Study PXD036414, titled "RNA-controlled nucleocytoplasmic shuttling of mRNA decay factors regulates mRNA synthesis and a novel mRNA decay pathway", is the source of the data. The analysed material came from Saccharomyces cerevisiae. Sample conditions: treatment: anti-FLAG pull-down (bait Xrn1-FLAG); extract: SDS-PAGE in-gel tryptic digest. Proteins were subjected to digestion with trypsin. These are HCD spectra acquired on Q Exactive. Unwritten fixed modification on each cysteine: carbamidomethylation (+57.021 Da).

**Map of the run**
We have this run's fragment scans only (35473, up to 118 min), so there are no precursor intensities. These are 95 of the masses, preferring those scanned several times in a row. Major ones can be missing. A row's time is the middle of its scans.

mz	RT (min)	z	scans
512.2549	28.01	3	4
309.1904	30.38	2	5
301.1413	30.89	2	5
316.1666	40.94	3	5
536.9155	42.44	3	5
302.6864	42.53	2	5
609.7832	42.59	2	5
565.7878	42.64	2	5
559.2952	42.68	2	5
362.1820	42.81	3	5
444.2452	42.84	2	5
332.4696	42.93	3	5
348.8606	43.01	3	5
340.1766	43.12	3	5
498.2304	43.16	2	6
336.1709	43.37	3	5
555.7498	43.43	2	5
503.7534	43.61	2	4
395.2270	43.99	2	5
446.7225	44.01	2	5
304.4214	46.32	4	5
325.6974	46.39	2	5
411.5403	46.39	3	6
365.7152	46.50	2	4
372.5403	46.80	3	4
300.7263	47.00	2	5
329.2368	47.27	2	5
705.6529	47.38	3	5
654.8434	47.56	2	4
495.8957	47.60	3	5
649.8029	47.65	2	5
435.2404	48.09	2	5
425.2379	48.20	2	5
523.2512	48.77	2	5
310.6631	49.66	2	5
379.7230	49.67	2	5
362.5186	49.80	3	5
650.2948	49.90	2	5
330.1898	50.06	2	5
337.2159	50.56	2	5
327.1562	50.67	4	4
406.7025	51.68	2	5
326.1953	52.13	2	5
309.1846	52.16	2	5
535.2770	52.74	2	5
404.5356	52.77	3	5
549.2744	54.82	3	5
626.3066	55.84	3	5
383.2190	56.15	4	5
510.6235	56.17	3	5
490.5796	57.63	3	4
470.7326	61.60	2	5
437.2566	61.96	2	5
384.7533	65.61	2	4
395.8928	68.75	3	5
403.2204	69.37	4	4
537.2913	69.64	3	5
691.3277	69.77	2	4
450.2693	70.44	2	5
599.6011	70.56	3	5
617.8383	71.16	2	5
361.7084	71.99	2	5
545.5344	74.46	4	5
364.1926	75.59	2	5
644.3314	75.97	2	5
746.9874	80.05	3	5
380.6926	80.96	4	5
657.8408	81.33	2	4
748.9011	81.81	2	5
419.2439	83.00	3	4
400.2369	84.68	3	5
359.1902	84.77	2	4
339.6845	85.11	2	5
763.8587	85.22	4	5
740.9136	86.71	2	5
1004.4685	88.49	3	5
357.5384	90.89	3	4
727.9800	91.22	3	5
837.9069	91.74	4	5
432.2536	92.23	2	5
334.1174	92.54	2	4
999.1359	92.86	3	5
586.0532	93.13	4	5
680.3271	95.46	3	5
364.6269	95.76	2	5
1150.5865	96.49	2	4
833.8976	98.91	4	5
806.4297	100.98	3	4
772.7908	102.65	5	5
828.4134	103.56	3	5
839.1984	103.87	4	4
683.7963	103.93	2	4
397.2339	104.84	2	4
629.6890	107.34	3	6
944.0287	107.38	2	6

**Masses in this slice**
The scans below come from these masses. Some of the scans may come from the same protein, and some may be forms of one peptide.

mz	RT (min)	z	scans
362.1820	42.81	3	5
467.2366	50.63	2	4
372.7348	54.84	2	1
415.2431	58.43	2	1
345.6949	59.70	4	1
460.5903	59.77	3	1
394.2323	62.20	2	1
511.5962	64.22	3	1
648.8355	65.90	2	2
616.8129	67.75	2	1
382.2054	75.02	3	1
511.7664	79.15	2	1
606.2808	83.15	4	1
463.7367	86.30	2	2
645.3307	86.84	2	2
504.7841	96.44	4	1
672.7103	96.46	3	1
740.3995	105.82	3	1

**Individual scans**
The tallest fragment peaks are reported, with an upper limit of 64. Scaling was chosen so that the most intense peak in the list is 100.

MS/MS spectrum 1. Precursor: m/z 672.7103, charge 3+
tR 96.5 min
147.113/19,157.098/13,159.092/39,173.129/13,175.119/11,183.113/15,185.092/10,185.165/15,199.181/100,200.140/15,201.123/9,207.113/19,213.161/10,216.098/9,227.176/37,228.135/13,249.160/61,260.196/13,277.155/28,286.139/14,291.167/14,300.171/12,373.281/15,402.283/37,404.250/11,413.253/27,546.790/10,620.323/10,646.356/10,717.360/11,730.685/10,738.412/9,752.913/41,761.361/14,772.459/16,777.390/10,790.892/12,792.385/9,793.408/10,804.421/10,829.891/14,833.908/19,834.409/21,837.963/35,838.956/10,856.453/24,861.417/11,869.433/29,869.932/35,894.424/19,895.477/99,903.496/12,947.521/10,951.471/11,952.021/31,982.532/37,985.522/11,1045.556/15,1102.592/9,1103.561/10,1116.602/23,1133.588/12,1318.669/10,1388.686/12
Ranking:
* ILDGIFQIAGVKDEDVRK - 0.99
Protein: Histidine--tRNA ligase, mitochondrial (HTS1, P07263)
Assignments: 147.113 is y1 +K, 402.283 is y3 +VR, 646.356 is y5 +ED, 1045.556 is y9, 1116.602 is y10 +A, 752.913 is y13++ +FQI, 837.963 is y15++ +GI, 895.477 is y16++ +D, 952.021 is y17++ +L, 227.176 is b2 +IL, 199.181 is a2, 228.135 is AGV internal, 286.139 is LDG internal

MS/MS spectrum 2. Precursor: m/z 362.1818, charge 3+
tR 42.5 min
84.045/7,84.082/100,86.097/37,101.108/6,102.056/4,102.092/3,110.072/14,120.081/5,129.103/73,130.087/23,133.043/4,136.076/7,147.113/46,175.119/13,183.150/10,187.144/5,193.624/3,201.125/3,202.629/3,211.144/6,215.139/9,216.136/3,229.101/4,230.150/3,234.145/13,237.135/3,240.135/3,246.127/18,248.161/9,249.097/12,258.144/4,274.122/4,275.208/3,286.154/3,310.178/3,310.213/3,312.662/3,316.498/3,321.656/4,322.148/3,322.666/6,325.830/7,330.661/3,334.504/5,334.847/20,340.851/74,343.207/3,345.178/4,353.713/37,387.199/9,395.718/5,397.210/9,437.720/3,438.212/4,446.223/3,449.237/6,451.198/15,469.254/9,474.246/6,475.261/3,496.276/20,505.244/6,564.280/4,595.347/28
Ranking:
* M[Oxidation]FKEEEKK - 0.98
Protein: Zuotin (ZUO1, P32527)
Assignments: 147.113 is y1 +K, 275.208 is y2 +K, 202.629 is y3++ +E, 395.718 is y6++ +KEE, 469.254 is y7++ +F, 129.103 is y1-H2O, 130.087 is y1-NH3, 193.624 is y3-H2O++, 258.144 is y4-H2O++, 322.666 is y5-H2O++, 340.851 is p-CH4SO+++, 84.045 is imm. E-H2O, 84.082 is imm. K-NH3, 101.108 is imm. K, 102.056 is imm. E, 120.081 is imm. F

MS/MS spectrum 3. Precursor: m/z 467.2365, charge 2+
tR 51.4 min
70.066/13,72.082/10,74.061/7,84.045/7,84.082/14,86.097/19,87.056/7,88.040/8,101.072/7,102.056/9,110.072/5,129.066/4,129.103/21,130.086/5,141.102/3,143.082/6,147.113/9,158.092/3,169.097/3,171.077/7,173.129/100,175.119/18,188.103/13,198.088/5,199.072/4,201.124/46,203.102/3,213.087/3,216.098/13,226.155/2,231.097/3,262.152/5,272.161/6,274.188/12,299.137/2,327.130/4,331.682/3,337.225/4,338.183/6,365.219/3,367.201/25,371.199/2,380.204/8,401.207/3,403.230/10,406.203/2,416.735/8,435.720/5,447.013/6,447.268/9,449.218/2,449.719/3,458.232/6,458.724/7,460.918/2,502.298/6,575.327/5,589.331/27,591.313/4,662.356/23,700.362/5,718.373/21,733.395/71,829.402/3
Ranking:
* NTESVEVR - 0.99
Protein: Coatomer subunit alpha (COP1, P53622)
Assignments: 175.119 is y1 +R, 274.188 is y2 +V, 403.230 is y3 +E, 502.298 is y4 +V, 589.331 is y5 +S, 718.373 is y6 +E, 216.098 is b2 +NT, 158.092 is y1-NH3, 700.362 is y6-H2O, 401.207 is y7-H2O++, 198.088 is b2-H2O, 199.072 is b2-NH3, 327.130 is b3-H2O, 87.056 is a1, 188.103 is a2, 458.232 is p-H2O++, 458.724 is p-NH3++, 72.082 is imm. V, 74.061 is imm. T, 84.045 is imm. E-H2O, 102.056 is imm. E

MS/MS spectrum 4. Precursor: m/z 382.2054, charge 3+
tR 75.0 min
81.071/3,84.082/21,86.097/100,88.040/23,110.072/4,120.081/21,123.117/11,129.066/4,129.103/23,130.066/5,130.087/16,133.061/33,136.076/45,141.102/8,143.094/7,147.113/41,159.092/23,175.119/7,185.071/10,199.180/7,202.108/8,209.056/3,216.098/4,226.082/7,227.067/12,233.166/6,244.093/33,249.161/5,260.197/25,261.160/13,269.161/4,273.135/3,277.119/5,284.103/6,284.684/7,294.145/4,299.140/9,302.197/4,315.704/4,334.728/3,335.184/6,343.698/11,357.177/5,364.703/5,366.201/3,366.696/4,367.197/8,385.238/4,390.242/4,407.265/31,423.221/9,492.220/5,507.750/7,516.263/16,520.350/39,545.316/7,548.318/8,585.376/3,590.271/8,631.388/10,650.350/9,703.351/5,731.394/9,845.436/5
Ranking:
* IWNWQNRK - 0.99
Protein: Coatomer subunit alpha (COP1, P53622)
Assignments: 147.113 is y1 +K, 545.316 is y4 +QNR, 731.394 is y5 +W, 366.201 is y5++, 845.436 is y6 +N, 423.221 is y6++, 516.263 is y7++ +W, 129.103 is y1-H2O, 130.087 is y1-NH3, 507.750 is y7-NH3++, 84.082 is imm. K-NH3, 86.097 is imm. L/I, 159.092 is imm. W

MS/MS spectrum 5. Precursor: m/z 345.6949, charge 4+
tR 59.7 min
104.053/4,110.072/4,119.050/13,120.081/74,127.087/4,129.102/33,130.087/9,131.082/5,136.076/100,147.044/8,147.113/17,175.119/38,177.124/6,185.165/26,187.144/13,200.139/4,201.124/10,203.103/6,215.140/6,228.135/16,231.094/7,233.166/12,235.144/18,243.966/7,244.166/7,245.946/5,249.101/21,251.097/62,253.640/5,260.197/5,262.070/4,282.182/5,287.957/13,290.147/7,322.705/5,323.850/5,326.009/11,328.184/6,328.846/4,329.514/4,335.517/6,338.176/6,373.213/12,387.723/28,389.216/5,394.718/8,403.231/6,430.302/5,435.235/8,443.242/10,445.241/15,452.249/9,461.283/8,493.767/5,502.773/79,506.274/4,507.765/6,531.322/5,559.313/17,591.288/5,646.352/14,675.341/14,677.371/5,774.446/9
Ranking:
* YVITEKDKIDR - 0.99
Protein: Coatomer subunit alpha (COP1, P53622)
Assignments: 175.119 is y1 +R, 290.147 is y2 +D, 403.231 is y3 +I, 531.322 is y4 +K, 646.352 is y5 +D, 774.446 is y6 +K, 387.723 is y6++, 452.249 is y7++ +E, 502.773 is y8++ +T, 335.517 is y8+++, 559.313 is y9++ +I, 373.213 is y9+++, 443.242 is y7-H2O++, 493.767 is y8-H2O++, 235.144 is a2, 187.144 is IT-CO internal, 215.140 is IT internal, 136.076 is imm. Y

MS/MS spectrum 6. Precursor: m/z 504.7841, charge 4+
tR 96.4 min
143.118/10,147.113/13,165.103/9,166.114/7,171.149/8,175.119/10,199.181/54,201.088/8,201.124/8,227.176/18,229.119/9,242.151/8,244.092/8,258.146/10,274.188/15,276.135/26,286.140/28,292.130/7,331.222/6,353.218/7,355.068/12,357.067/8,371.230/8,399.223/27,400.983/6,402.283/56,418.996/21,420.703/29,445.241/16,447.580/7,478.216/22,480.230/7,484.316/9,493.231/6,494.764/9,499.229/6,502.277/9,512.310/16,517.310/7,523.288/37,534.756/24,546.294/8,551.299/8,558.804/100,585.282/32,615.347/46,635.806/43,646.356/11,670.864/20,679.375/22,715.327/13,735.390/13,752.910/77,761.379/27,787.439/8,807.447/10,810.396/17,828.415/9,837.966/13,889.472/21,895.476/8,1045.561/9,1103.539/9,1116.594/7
The same neutral mass as scan 1, at another charge and at about the same time. The peaks in common include that scan's y1, y3, y5, y9, y10, y13++, y15++ and y16++.
Ranking:
* ILDGIFQIAGVKDEDVRK - 0.99
Protein: Histidine--tRNA ligase, mitochondrial (HTS1, P07263)
Assignments: 147.113 is y1 +K, 402.283 is y3 +VR, 517.310 is y4 +D, 646.356 is y5 +E, 761.379 is y6 +D, 889.472 is y7 +K, 445.241 is y7++, 1045.561 is y9 +GV, 523.288 is y9++, 1116.594 is y10 +A, 558.804 is y10++, 615.347 is y11++ +I, 679.375 is y12++ +Q, 752.910 is y13++ +F, 502.277 is y13+++, 837.966 is y15++ +GI, 895.476 is y16++ +D, 227.176 is b2 +IL, 399.223 is b4 +DG, 512.310 is b5 +I, 787.439 is b7 +FQ, 670.864 is y12-NH3++, 199.181 is a2, 371.230 is a4, 484.316 is a5, 201.124 is LD-CO internal, 229.119 is LD internal, 242.151 is QI internal, 276.135 is FQ internal, 286.140 is LDG internal

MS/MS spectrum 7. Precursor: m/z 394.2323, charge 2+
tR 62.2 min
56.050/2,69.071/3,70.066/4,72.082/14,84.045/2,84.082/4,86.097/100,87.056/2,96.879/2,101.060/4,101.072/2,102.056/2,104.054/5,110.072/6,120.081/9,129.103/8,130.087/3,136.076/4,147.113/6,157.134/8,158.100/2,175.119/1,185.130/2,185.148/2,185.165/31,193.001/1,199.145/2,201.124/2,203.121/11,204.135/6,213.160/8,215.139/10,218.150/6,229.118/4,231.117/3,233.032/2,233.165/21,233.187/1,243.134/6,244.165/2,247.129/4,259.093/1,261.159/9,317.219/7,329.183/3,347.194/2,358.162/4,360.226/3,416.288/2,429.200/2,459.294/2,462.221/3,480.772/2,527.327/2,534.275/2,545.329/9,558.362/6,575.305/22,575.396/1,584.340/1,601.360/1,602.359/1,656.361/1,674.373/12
Ranking:
* IEEVLGK - 0.98
Protein: ATP-dependent rRNA helicase RRP3 (RRP3, P38712)
Assignments: 147.113 is y1 +K, 204.135 is y2 +G, 317.219 is y3 +L, 416.288 is y4 +V, 545.329 is y5 +E, 674.373 is y6 +E, 243.134 is b2 +IE, 129.103 is y1-H2O, 130.087 is y1-NH3, 656.361 is y6-H2O, 215.139 is a2, 185.165 is VL-CO internal, 201.124 is EV-CO internal, 213.160 is VL internal, 229.118 is EV internal, 259.093 is EE internal, 358.162 is EEV internal, 72.082 is imm. V, 84.045 is imm. E-H2O, 84.082 is imm. K-NH3, 86.097 is imm. L/I, 102.056 is imm. E

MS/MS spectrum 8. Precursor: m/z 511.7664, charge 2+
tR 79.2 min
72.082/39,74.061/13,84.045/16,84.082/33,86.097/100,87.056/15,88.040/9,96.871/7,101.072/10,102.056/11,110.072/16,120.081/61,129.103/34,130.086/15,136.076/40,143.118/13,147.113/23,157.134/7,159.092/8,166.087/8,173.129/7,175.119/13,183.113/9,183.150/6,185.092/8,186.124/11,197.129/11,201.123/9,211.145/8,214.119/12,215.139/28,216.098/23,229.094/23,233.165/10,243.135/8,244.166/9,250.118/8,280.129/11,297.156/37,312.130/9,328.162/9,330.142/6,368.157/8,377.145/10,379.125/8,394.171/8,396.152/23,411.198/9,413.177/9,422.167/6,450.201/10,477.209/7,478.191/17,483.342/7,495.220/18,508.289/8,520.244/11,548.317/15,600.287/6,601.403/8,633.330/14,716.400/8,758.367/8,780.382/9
Ranking:
* EIFLEM[Oxidation]PK - 0.99
Protein: ATPase family gene 2 protein (AFG2, P32794)
Assignments: 147.113 is y1 +K, 244.166 is y2 +P, 520.244 is y4 +EM[Oxidation], 633.330 is y5 +L, 243.135 is b2 +EI, 129.103 is y1-H2O, 130.086 is y1-NH3, 716.400 is y6-CH4SO, 102.056 is a1, 215.139 is a2, 84.045 is imm. E-H2O, 84.082 is imm. K-NH3, 86.097 is imm. L/I, 120.081 is imm. F

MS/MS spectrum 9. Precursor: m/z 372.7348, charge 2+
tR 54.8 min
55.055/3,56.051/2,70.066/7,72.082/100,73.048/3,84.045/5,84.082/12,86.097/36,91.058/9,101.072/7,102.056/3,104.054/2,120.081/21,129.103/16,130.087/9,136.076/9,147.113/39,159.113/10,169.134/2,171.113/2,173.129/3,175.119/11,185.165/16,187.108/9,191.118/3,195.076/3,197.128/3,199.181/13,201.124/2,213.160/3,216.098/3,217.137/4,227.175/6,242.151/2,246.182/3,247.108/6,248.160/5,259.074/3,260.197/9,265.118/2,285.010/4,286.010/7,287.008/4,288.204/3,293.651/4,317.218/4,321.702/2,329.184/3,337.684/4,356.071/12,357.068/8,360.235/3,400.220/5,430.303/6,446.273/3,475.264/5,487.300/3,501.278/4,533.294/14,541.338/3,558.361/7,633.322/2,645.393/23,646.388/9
Ranking:
* VSQLAVK - 0.99
Protein: Coatomer subunit alpha (COP1, P53622)
Assignments: 147.113 is y1 +K, 246.182 is y2 +V, 317.218 is y3 +A, 430.303 is y4 +L, 558.361 is y5 +Q, 645.393 is y6 +S, 187.108 is b2 +VS, 129.103 is y1-H2O, 130.087 is y1-NH3, 541.338 is y5-NH3, 159.113 is a2, 171.113 is AV internal, 216.098 is SQ internal, 242.151 is QL internal, 329.184 is SQL internal, 400.220 is SQLA internal, 72.082 is imm. V, 84.045 is imm. Q-NH3, 84.082 is imm. K-NH3, 86.097 is imm. L/I, 101.072 is imm. Q

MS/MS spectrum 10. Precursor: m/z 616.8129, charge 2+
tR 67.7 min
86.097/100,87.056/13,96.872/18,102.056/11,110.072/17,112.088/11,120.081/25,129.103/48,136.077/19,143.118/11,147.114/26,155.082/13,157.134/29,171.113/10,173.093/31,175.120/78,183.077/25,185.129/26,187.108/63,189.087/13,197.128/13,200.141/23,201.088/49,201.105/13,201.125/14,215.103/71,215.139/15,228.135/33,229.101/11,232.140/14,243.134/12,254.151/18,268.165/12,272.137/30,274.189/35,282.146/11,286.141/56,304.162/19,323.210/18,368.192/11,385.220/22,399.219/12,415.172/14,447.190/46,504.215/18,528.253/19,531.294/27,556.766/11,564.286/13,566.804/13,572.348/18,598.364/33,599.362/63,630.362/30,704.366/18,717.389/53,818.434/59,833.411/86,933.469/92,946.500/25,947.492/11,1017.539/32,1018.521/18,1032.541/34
Ranking:
* EAVDTSVNLER - 0.99
Protein: Phosphatidylserine decarboxylase proenzyme 2 (PSD2, P53037)
Assignments: 175.120 is y1 +R, 304.162 is y2 +E, 531.294 is y4 +NL, 630.362 is y5 +V, 717.389 is y6 +S, 818.434 is y7 +T, 933.469 is y8 +D, 1032.541 is y9 +V, 201.088 is b2 +EA, 183.077 is b2-H2O, 282.146 is b3-H2O, 102.056 is a1, 173.093 is a2, 286.141 is AVD internal, 86.097 is imm. L/I, 87.056 is imm. N, 112.088 is imm. R-NH3

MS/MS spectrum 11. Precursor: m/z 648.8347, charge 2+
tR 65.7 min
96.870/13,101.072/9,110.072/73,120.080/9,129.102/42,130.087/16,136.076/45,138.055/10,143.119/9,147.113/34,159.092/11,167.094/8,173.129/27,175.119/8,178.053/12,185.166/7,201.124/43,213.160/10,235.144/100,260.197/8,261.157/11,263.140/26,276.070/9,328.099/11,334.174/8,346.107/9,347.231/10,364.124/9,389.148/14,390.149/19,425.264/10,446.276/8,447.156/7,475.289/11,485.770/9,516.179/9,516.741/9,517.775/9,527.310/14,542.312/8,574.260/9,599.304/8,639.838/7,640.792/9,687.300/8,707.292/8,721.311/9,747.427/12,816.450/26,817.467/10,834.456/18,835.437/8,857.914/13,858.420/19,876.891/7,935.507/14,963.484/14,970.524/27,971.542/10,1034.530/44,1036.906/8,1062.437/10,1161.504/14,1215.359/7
Ranking:
* YVAM[Oxidation]NNIQSIK - 0.99
Protein: Histidine--tRNA ligase, mitochondrial (HTS1, P07263)
Assignments: 147.113 is y1 +K, 260.197 is y2 +I, 347.231 is y3 +S, 475.289 is y4 +Q, 816.450 is y7 +NNI, 963.484 is y8 +M[Oxidation], 1034.530 is y9 +A, 517.775 is y9++, 263.140 is b2 +YV, 334.174 is b3 +A, 129.102 is y1-H2O, 130.087 is y1-NH3, 485.770 is y9-CH4SO++, 235.144 is a2, 639.838 is p-H2O++, 101.072 is imm. Q, 136.076 is imm. Y

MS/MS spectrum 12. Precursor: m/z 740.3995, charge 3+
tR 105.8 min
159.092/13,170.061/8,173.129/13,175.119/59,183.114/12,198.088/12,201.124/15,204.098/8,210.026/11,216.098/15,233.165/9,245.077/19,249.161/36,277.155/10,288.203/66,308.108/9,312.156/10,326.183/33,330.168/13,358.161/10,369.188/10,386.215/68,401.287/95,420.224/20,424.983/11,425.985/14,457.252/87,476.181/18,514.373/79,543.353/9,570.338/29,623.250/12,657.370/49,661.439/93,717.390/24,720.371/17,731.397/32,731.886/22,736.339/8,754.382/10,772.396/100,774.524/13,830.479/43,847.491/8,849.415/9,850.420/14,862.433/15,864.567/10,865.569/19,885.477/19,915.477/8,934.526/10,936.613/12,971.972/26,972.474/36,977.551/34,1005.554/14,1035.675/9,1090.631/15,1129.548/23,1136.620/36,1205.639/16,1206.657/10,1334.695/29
Ranking:
* KYQPSIIFIDEIDSIAPNR - 0.99
Protein: ATPase family gene 2 protein (AFG2, P32794)
Assignments: 175.119 is y1 +R, 386.215 is y3 +PN, 457.252 is y4 +A, 570.338 is y5 +I, 657.370 is y6 +S, 772.396 is y7 +D, 885.477 is y8 +I, 1129.548 is y10 +DE, 420.224 is b3 +KYQ, 717.390 is b6 +PSI, 830.479 is b7 +I, 977.551 is b8 +F, 1090.631 is b9 +I, 1334.695 is b11 +DE, 369.188 is y3-NH3, 277.155 is y5-NH3++, 754.382 is y7-H2O, 358.161 is IDE internal

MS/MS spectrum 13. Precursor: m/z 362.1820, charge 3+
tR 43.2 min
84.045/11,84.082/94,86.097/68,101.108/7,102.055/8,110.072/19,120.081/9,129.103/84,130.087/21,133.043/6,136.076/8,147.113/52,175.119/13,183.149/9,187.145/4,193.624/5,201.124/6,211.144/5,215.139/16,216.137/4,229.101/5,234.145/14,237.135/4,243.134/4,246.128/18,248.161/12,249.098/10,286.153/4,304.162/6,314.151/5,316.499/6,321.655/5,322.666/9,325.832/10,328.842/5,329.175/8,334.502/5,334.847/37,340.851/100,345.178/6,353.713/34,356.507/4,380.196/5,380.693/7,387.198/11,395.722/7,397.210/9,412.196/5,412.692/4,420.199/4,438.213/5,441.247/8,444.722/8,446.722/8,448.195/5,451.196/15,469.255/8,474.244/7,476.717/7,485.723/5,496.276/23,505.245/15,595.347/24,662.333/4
The same precursor as scan 2. Shared peaks include that scan's y1, y6++ and y7++.
Ranking:
* M[Oxidation]FKEEEKK - 0.75
* LEQAHPNM[Oxidation]K via the M+1 peak - 0.10
Another sequence also explains some of the peaks.
Protein: Zuotin (ZUO1, P32527), if the peptide is right
Assignments, taking the likeliest candidate: 147.113 is y1 +K, 662.333 is y5, 395.722 is y6++ +K, 469.255 is y7++ +F, 129.103 is y1-H2O, 130.087 is y1-NH3, 193.624 is y3-H2O++, 322.666 is y5-H2O++, 387.198 is y6-NH3++, 340.851 is p-CH4SO+++, 356.507 is p-NH3+++, 84.045 is imm. E-H2O, 84.082 is imm. K-NH3, 101.108 is imm. K, 102.055 is imm. E, 120.081 is imm. F

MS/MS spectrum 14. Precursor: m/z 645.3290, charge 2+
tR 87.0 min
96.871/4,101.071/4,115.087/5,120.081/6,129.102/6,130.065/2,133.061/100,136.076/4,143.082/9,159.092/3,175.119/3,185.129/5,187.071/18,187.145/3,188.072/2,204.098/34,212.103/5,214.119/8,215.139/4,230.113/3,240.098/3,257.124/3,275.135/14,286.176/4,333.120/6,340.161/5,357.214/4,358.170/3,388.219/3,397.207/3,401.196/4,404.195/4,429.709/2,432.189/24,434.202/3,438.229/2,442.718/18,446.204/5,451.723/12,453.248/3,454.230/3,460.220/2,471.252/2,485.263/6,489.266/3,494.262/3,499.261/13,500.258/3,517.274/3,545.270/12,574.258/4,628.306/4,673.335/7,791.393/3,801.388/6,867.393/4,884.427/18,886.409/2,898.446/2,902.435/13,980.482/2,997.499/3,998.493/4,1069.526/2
Ranking:
* [Acetyl]-M[Oxidation]NKIQQINDK - 0.90
Protein: U2 snRNP component IST3 (IST3, P40565)
Assignments: 489.266 is y4, 432.189 is b3 +[Acetyl]-M[Oxidation]NK, 545.270 is b4 +I, 673.335 is b5 +Q, 801.388 is b6 +Q, 401.196 is b6++, 129.102 is y1-H2O, 358.170 is y3-H2O, 471.252 is y4-H2O, 485.263 is y8-NH3++, 240.098 is b2-CH4SO, 404.195 is a3, 517.274 is a4, 101.071 is imm. Q

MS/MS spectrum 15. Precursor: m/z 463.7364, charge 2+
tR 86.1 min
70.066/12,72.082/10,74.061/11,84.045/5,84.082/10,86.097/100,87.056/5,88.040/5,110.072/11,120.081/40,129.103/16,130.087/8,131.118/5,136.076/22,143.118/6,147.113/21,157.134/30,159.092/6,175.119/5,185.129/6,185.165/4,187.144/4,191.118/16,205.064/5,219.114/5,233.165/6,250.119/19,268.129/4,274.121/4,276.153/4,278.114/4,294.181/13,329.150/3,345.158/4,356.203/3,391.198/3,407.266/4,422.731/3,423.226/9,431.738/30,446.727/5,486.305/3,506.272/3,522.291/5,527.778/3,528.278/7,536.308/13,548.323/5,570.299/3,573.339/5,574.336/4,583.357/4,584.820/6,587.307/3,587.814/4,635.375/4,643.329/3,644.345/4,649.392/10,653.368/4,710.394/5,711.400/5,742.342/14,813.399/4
Ranking:
* M[Oxidation]GSLDLFK - 0.95
Protein: ATP-dependent rRNA helicase RRP3 (RRP3, P38712)
Assignments: 147.113 is y1 +K, 294.181 is y2 +F, 407.266 is y3 +L, 522.291 is y4 +D, 635.375 is y5 +L, 205.064 is b2 +M[Oxidation]G, 129.103 is y1-H2O, 130.087 is y1-NH3, 431.738 is p-CH4SO++, 84.082 is imm. K-NH3, 86.097 is imm. L/I, 88.040 is imm. D, 120.081 is imm. F

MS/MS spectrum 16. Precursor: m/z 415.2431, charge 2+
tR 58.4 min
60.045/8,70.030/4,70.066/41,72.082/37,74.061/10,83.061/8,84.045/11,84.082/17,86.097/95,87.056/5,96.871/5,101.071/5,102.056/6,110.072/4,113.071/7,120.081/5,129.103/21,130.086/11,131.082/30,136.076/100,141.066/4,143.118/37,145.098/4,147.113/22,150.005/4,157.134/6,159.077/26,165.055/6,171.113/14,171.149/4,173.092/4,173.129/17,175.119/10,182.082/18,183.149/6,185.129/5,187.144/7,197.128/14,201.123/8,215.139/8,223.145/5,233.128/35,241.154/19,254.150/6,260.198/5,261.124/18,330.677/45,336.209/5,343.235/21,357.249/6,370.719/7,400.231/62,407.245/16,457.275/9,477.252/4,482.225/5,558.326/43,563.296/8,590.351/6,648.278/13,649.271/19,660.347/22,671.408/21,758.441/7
Ranking:
* ASLTNPVK - 0.99
Protein: ATP-dependent rRNA helicase RRP3 (RRP3, P38712)
Assignments: 147.113 is y1 +K, 343.235 is y3 +PV, 457.275 is y4 +N, 558.326 is y5 +T, 671.408 is y6 +L, 336.209 is y6++, 758.441 is y7 +S, 159.077 is b2 +AS, 129.103 is y1-H2O, 130.086 is y1-NH3, 370.719 is y7-H2O++, 141.066 is b2-H2O, 254.150 is b3-H2O, 131.082 is a2, 60.045 is imm. S, 70.066 is imm. P, 72.082 is imm. V, 74.061 is imm. T, 84.082 is imm. K-NH3, 86.097 is imm. L/I, 87.056 is imm. N

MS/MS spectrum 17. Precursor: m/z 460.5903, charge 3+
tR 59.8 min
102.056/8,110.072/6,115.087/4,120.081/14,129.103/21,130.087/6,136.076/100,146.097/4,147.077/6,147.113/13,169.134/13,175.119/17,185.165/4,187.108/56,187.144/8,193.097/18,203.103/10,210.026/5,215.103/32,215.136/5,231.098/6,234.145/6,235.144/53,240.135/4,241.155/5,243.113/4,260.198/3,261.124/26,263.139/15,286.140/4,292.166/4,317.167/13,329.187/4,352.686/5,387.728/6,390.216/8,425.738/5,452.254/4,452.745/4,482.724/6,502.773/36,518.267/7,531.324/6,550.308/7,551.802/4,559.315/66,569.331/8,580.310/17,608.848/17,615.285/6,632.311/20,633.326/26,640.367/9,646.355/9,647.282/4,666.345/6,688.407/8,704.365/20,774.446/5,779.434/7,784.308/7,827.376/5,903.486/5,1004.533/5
Same neutral mass as scan 5, in a different charge state and at about the same time. Shared peaks include that scan's y1, y4, y5, y6, y6++, y7++, y8++ and y9++.
Ranking:
* YVITEKDKIDR - 0.99
Protein: Coatomer subunit alpha (COP1, P53622)
Assignments: 175.119 is y1 +R, 531.324 is y4 +KID, 646.355 is y5 +D, 774.446 is y6 +K, 387.728 is y6++, 903.486 is y7 +E, 452.254 is y7++, 1004.533 is y8 +T, 502.773 is y8++, 559.315 is y9++ +I, 608.848 is y10++ +V, 263.139 is b2 +YV, 550.308 is y9-H2O++, 235.144 is a2, 203.103 is TE-CO internal, 231.098 is TE internal, 102.056 is imm. E, 136.076 is imm. Y

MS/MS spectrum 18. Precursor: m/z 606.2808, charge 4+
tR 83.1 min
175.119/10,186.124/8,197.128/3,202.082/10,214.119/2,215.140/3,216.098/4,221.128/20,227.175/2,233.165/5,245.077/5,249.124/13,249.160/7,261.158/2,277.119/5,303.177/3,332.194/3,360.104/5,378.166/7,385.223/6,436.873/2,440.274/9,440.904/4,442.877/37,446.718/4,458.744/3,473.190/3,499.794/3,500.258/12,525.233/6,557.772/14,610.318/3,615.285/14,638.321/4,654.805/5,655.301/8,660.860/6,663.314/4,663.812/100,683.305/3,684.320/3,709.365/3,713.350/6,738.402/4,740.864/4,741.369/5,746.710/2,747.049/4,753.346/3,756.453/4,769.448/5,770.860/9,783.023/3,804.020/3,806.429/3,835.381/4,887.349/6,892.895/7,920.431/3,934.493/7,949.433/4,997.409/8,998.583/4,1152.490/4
Ranking:
* TFEFLDEDVPDDSSNRDHKR - 0.99
Protein: Zuotin (ZUO1, P32527)
Assignments: 175.119 is y1 +R, 440.274 is y3 +HK, 500.258 is y8++, 557.772 is y9++ +D, 615.285 is y10++ +D, 663.812 is y11++ +P, 442.877 is y11+++, 713.350 is y12++ +V, 770.860 is y13++ +D, 835.381 is y14++ +E, 892.895 is y15++ +D, 949.433 is y16++ +L, 249.124 is b2 +TF, 378.166 is b3 +E, 525.233 is b4 +F, 638.321 is b5 +L, 753.346 is b6 +D, 997.409 is b8 +ED, 654.805 is y11-H2O++, 655.301 is y11-NH3++, 221.128 is a2, 197.128 is VP internal, 202.082 is SN internal, 233.165 is FL-CO internal, 245.077 is DE internal, 261.158 is FL internal, 277.119 is FE internal, 360.104 is DED internal, 473.190 is LDED internal

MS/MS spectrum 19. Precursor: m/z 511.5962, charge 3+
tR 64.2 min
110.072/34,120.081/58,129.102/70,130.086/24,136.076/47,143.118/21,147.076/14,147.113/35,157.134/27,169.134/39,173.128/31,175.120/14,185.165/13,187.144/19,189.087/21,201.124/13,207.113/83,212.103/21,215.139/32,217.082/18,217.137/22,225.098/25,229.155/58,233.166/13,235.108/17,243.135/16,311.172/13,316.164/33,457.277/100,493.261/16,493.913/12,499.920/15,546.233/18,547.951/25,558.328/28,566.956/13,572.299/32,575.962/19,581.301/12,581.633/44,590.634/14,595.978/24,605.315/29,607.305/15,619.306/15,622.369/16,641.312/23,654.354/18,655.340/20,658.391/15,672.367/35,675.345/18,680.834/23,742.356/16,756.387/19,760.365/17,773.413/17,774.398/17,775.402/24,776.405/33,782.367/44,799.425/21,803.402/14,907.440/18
Ranking:
* SFSHSITTNTPNVK - 0.99
Protein: Transcriptional regulatory protein TOD6 (TOD6, P34219)
Assignments: 147.113 is y1 +K, 457.277 is y4 +PNV, 558.328 is y5 +T, 672.367 is y6 +N, 773.413 is y7 +T, 235.108 is b2 +SF, 546.233 is b5 +SHS, 760.365 is b7 +IT, 129.102 is y1-H2O, 130.086 is y1-NH3, 229.155 is y2-NH3, 654.354 is y6-H2O, 655.340 is y6-NH3, 756.387 is y7-NH3, 641.312 is b6-H2O, 742.356 is b7-H2O, 207.113 is a2, 311.172 is PNV internal, 110.072 is imm. H, 120.081 is imm. F

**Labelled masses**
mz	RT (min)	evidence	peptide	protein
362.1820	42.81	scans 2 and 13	M[Oxidation]FKEEEKK	ZUO1
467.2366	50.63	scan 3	NTESVEVR	COP1
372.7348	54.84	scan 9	VSQLAVK	COP1
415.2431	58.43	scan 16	ASLTNPVK	RRP3
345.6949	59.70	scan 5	YVITEKDKIDR	COP1
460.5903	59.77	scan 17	YVITEKDKIDR	COP1
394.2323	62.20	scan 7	IEEVLGK	RRP3
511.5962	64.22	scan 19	SFSHSITTNTPNVK	TOD6
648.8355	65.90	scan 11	YVAM[Oxidation]NNIQSIK	HTS1
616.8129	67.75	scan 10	EAVDTSVNLER	PSD2
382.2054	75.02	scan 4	IWNWQNRK	COP1
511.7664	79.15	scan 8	EIFLEM[Oxidation]PK	AFG2
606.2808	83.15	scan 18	TFEFLDEDVPDDSSNRDHKR	ZUO1
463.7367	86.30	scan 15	M[Oxidation]GSLDLFK	RRP3
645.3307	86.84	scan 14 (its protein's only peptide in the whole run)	[Acetyl]-M[Oxidation]NKIQQINDK	IST3 (rests on one peptide)
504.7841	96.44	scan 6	ILDGIFQIAGVKDEDVRK	HTS1
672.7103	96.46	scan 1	ILDGIFQIAGVKDEDVRK	HTS1
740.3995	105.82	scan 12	KYQPSIIFIDEIDSIAPNR	AFG2

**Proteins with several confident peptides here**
- Scans 1, 6 and 11: 2 peptides of Histidine--tRNA ligase, mitochondrial (HTS1, P07263). These scans cover residues 137-147 and 215-232 of its 546 residues.
- Scans 2 and 18: 2 peptides of Zuotin (ZUO1, P32527). These scans cover residues 232-251 and 288-295 of its 433 residues. Scan 13 may belong here too.
- Scans 3, 4, 5, 9 and 17: 4 peptides of Coatomer subunit alpha (COP1, P53622). These scans cover residues 121-128, 434-441, 487-493 and 1173-1183 of its 1201 residues.
- Scans 7, 15 and 16: 3 peptides of ATP-dependent rRNA helicase RRP3 (RRP3, P38712). These scans cover residues 276-283, 361-368 and 436-442 of its 501 residues.
- Scans 8 and 12: 2 peptides of ATPase family gene 2 protein (AFG2, P32794). These scans cover residues 336-354 and 505-512 of its 780 residues.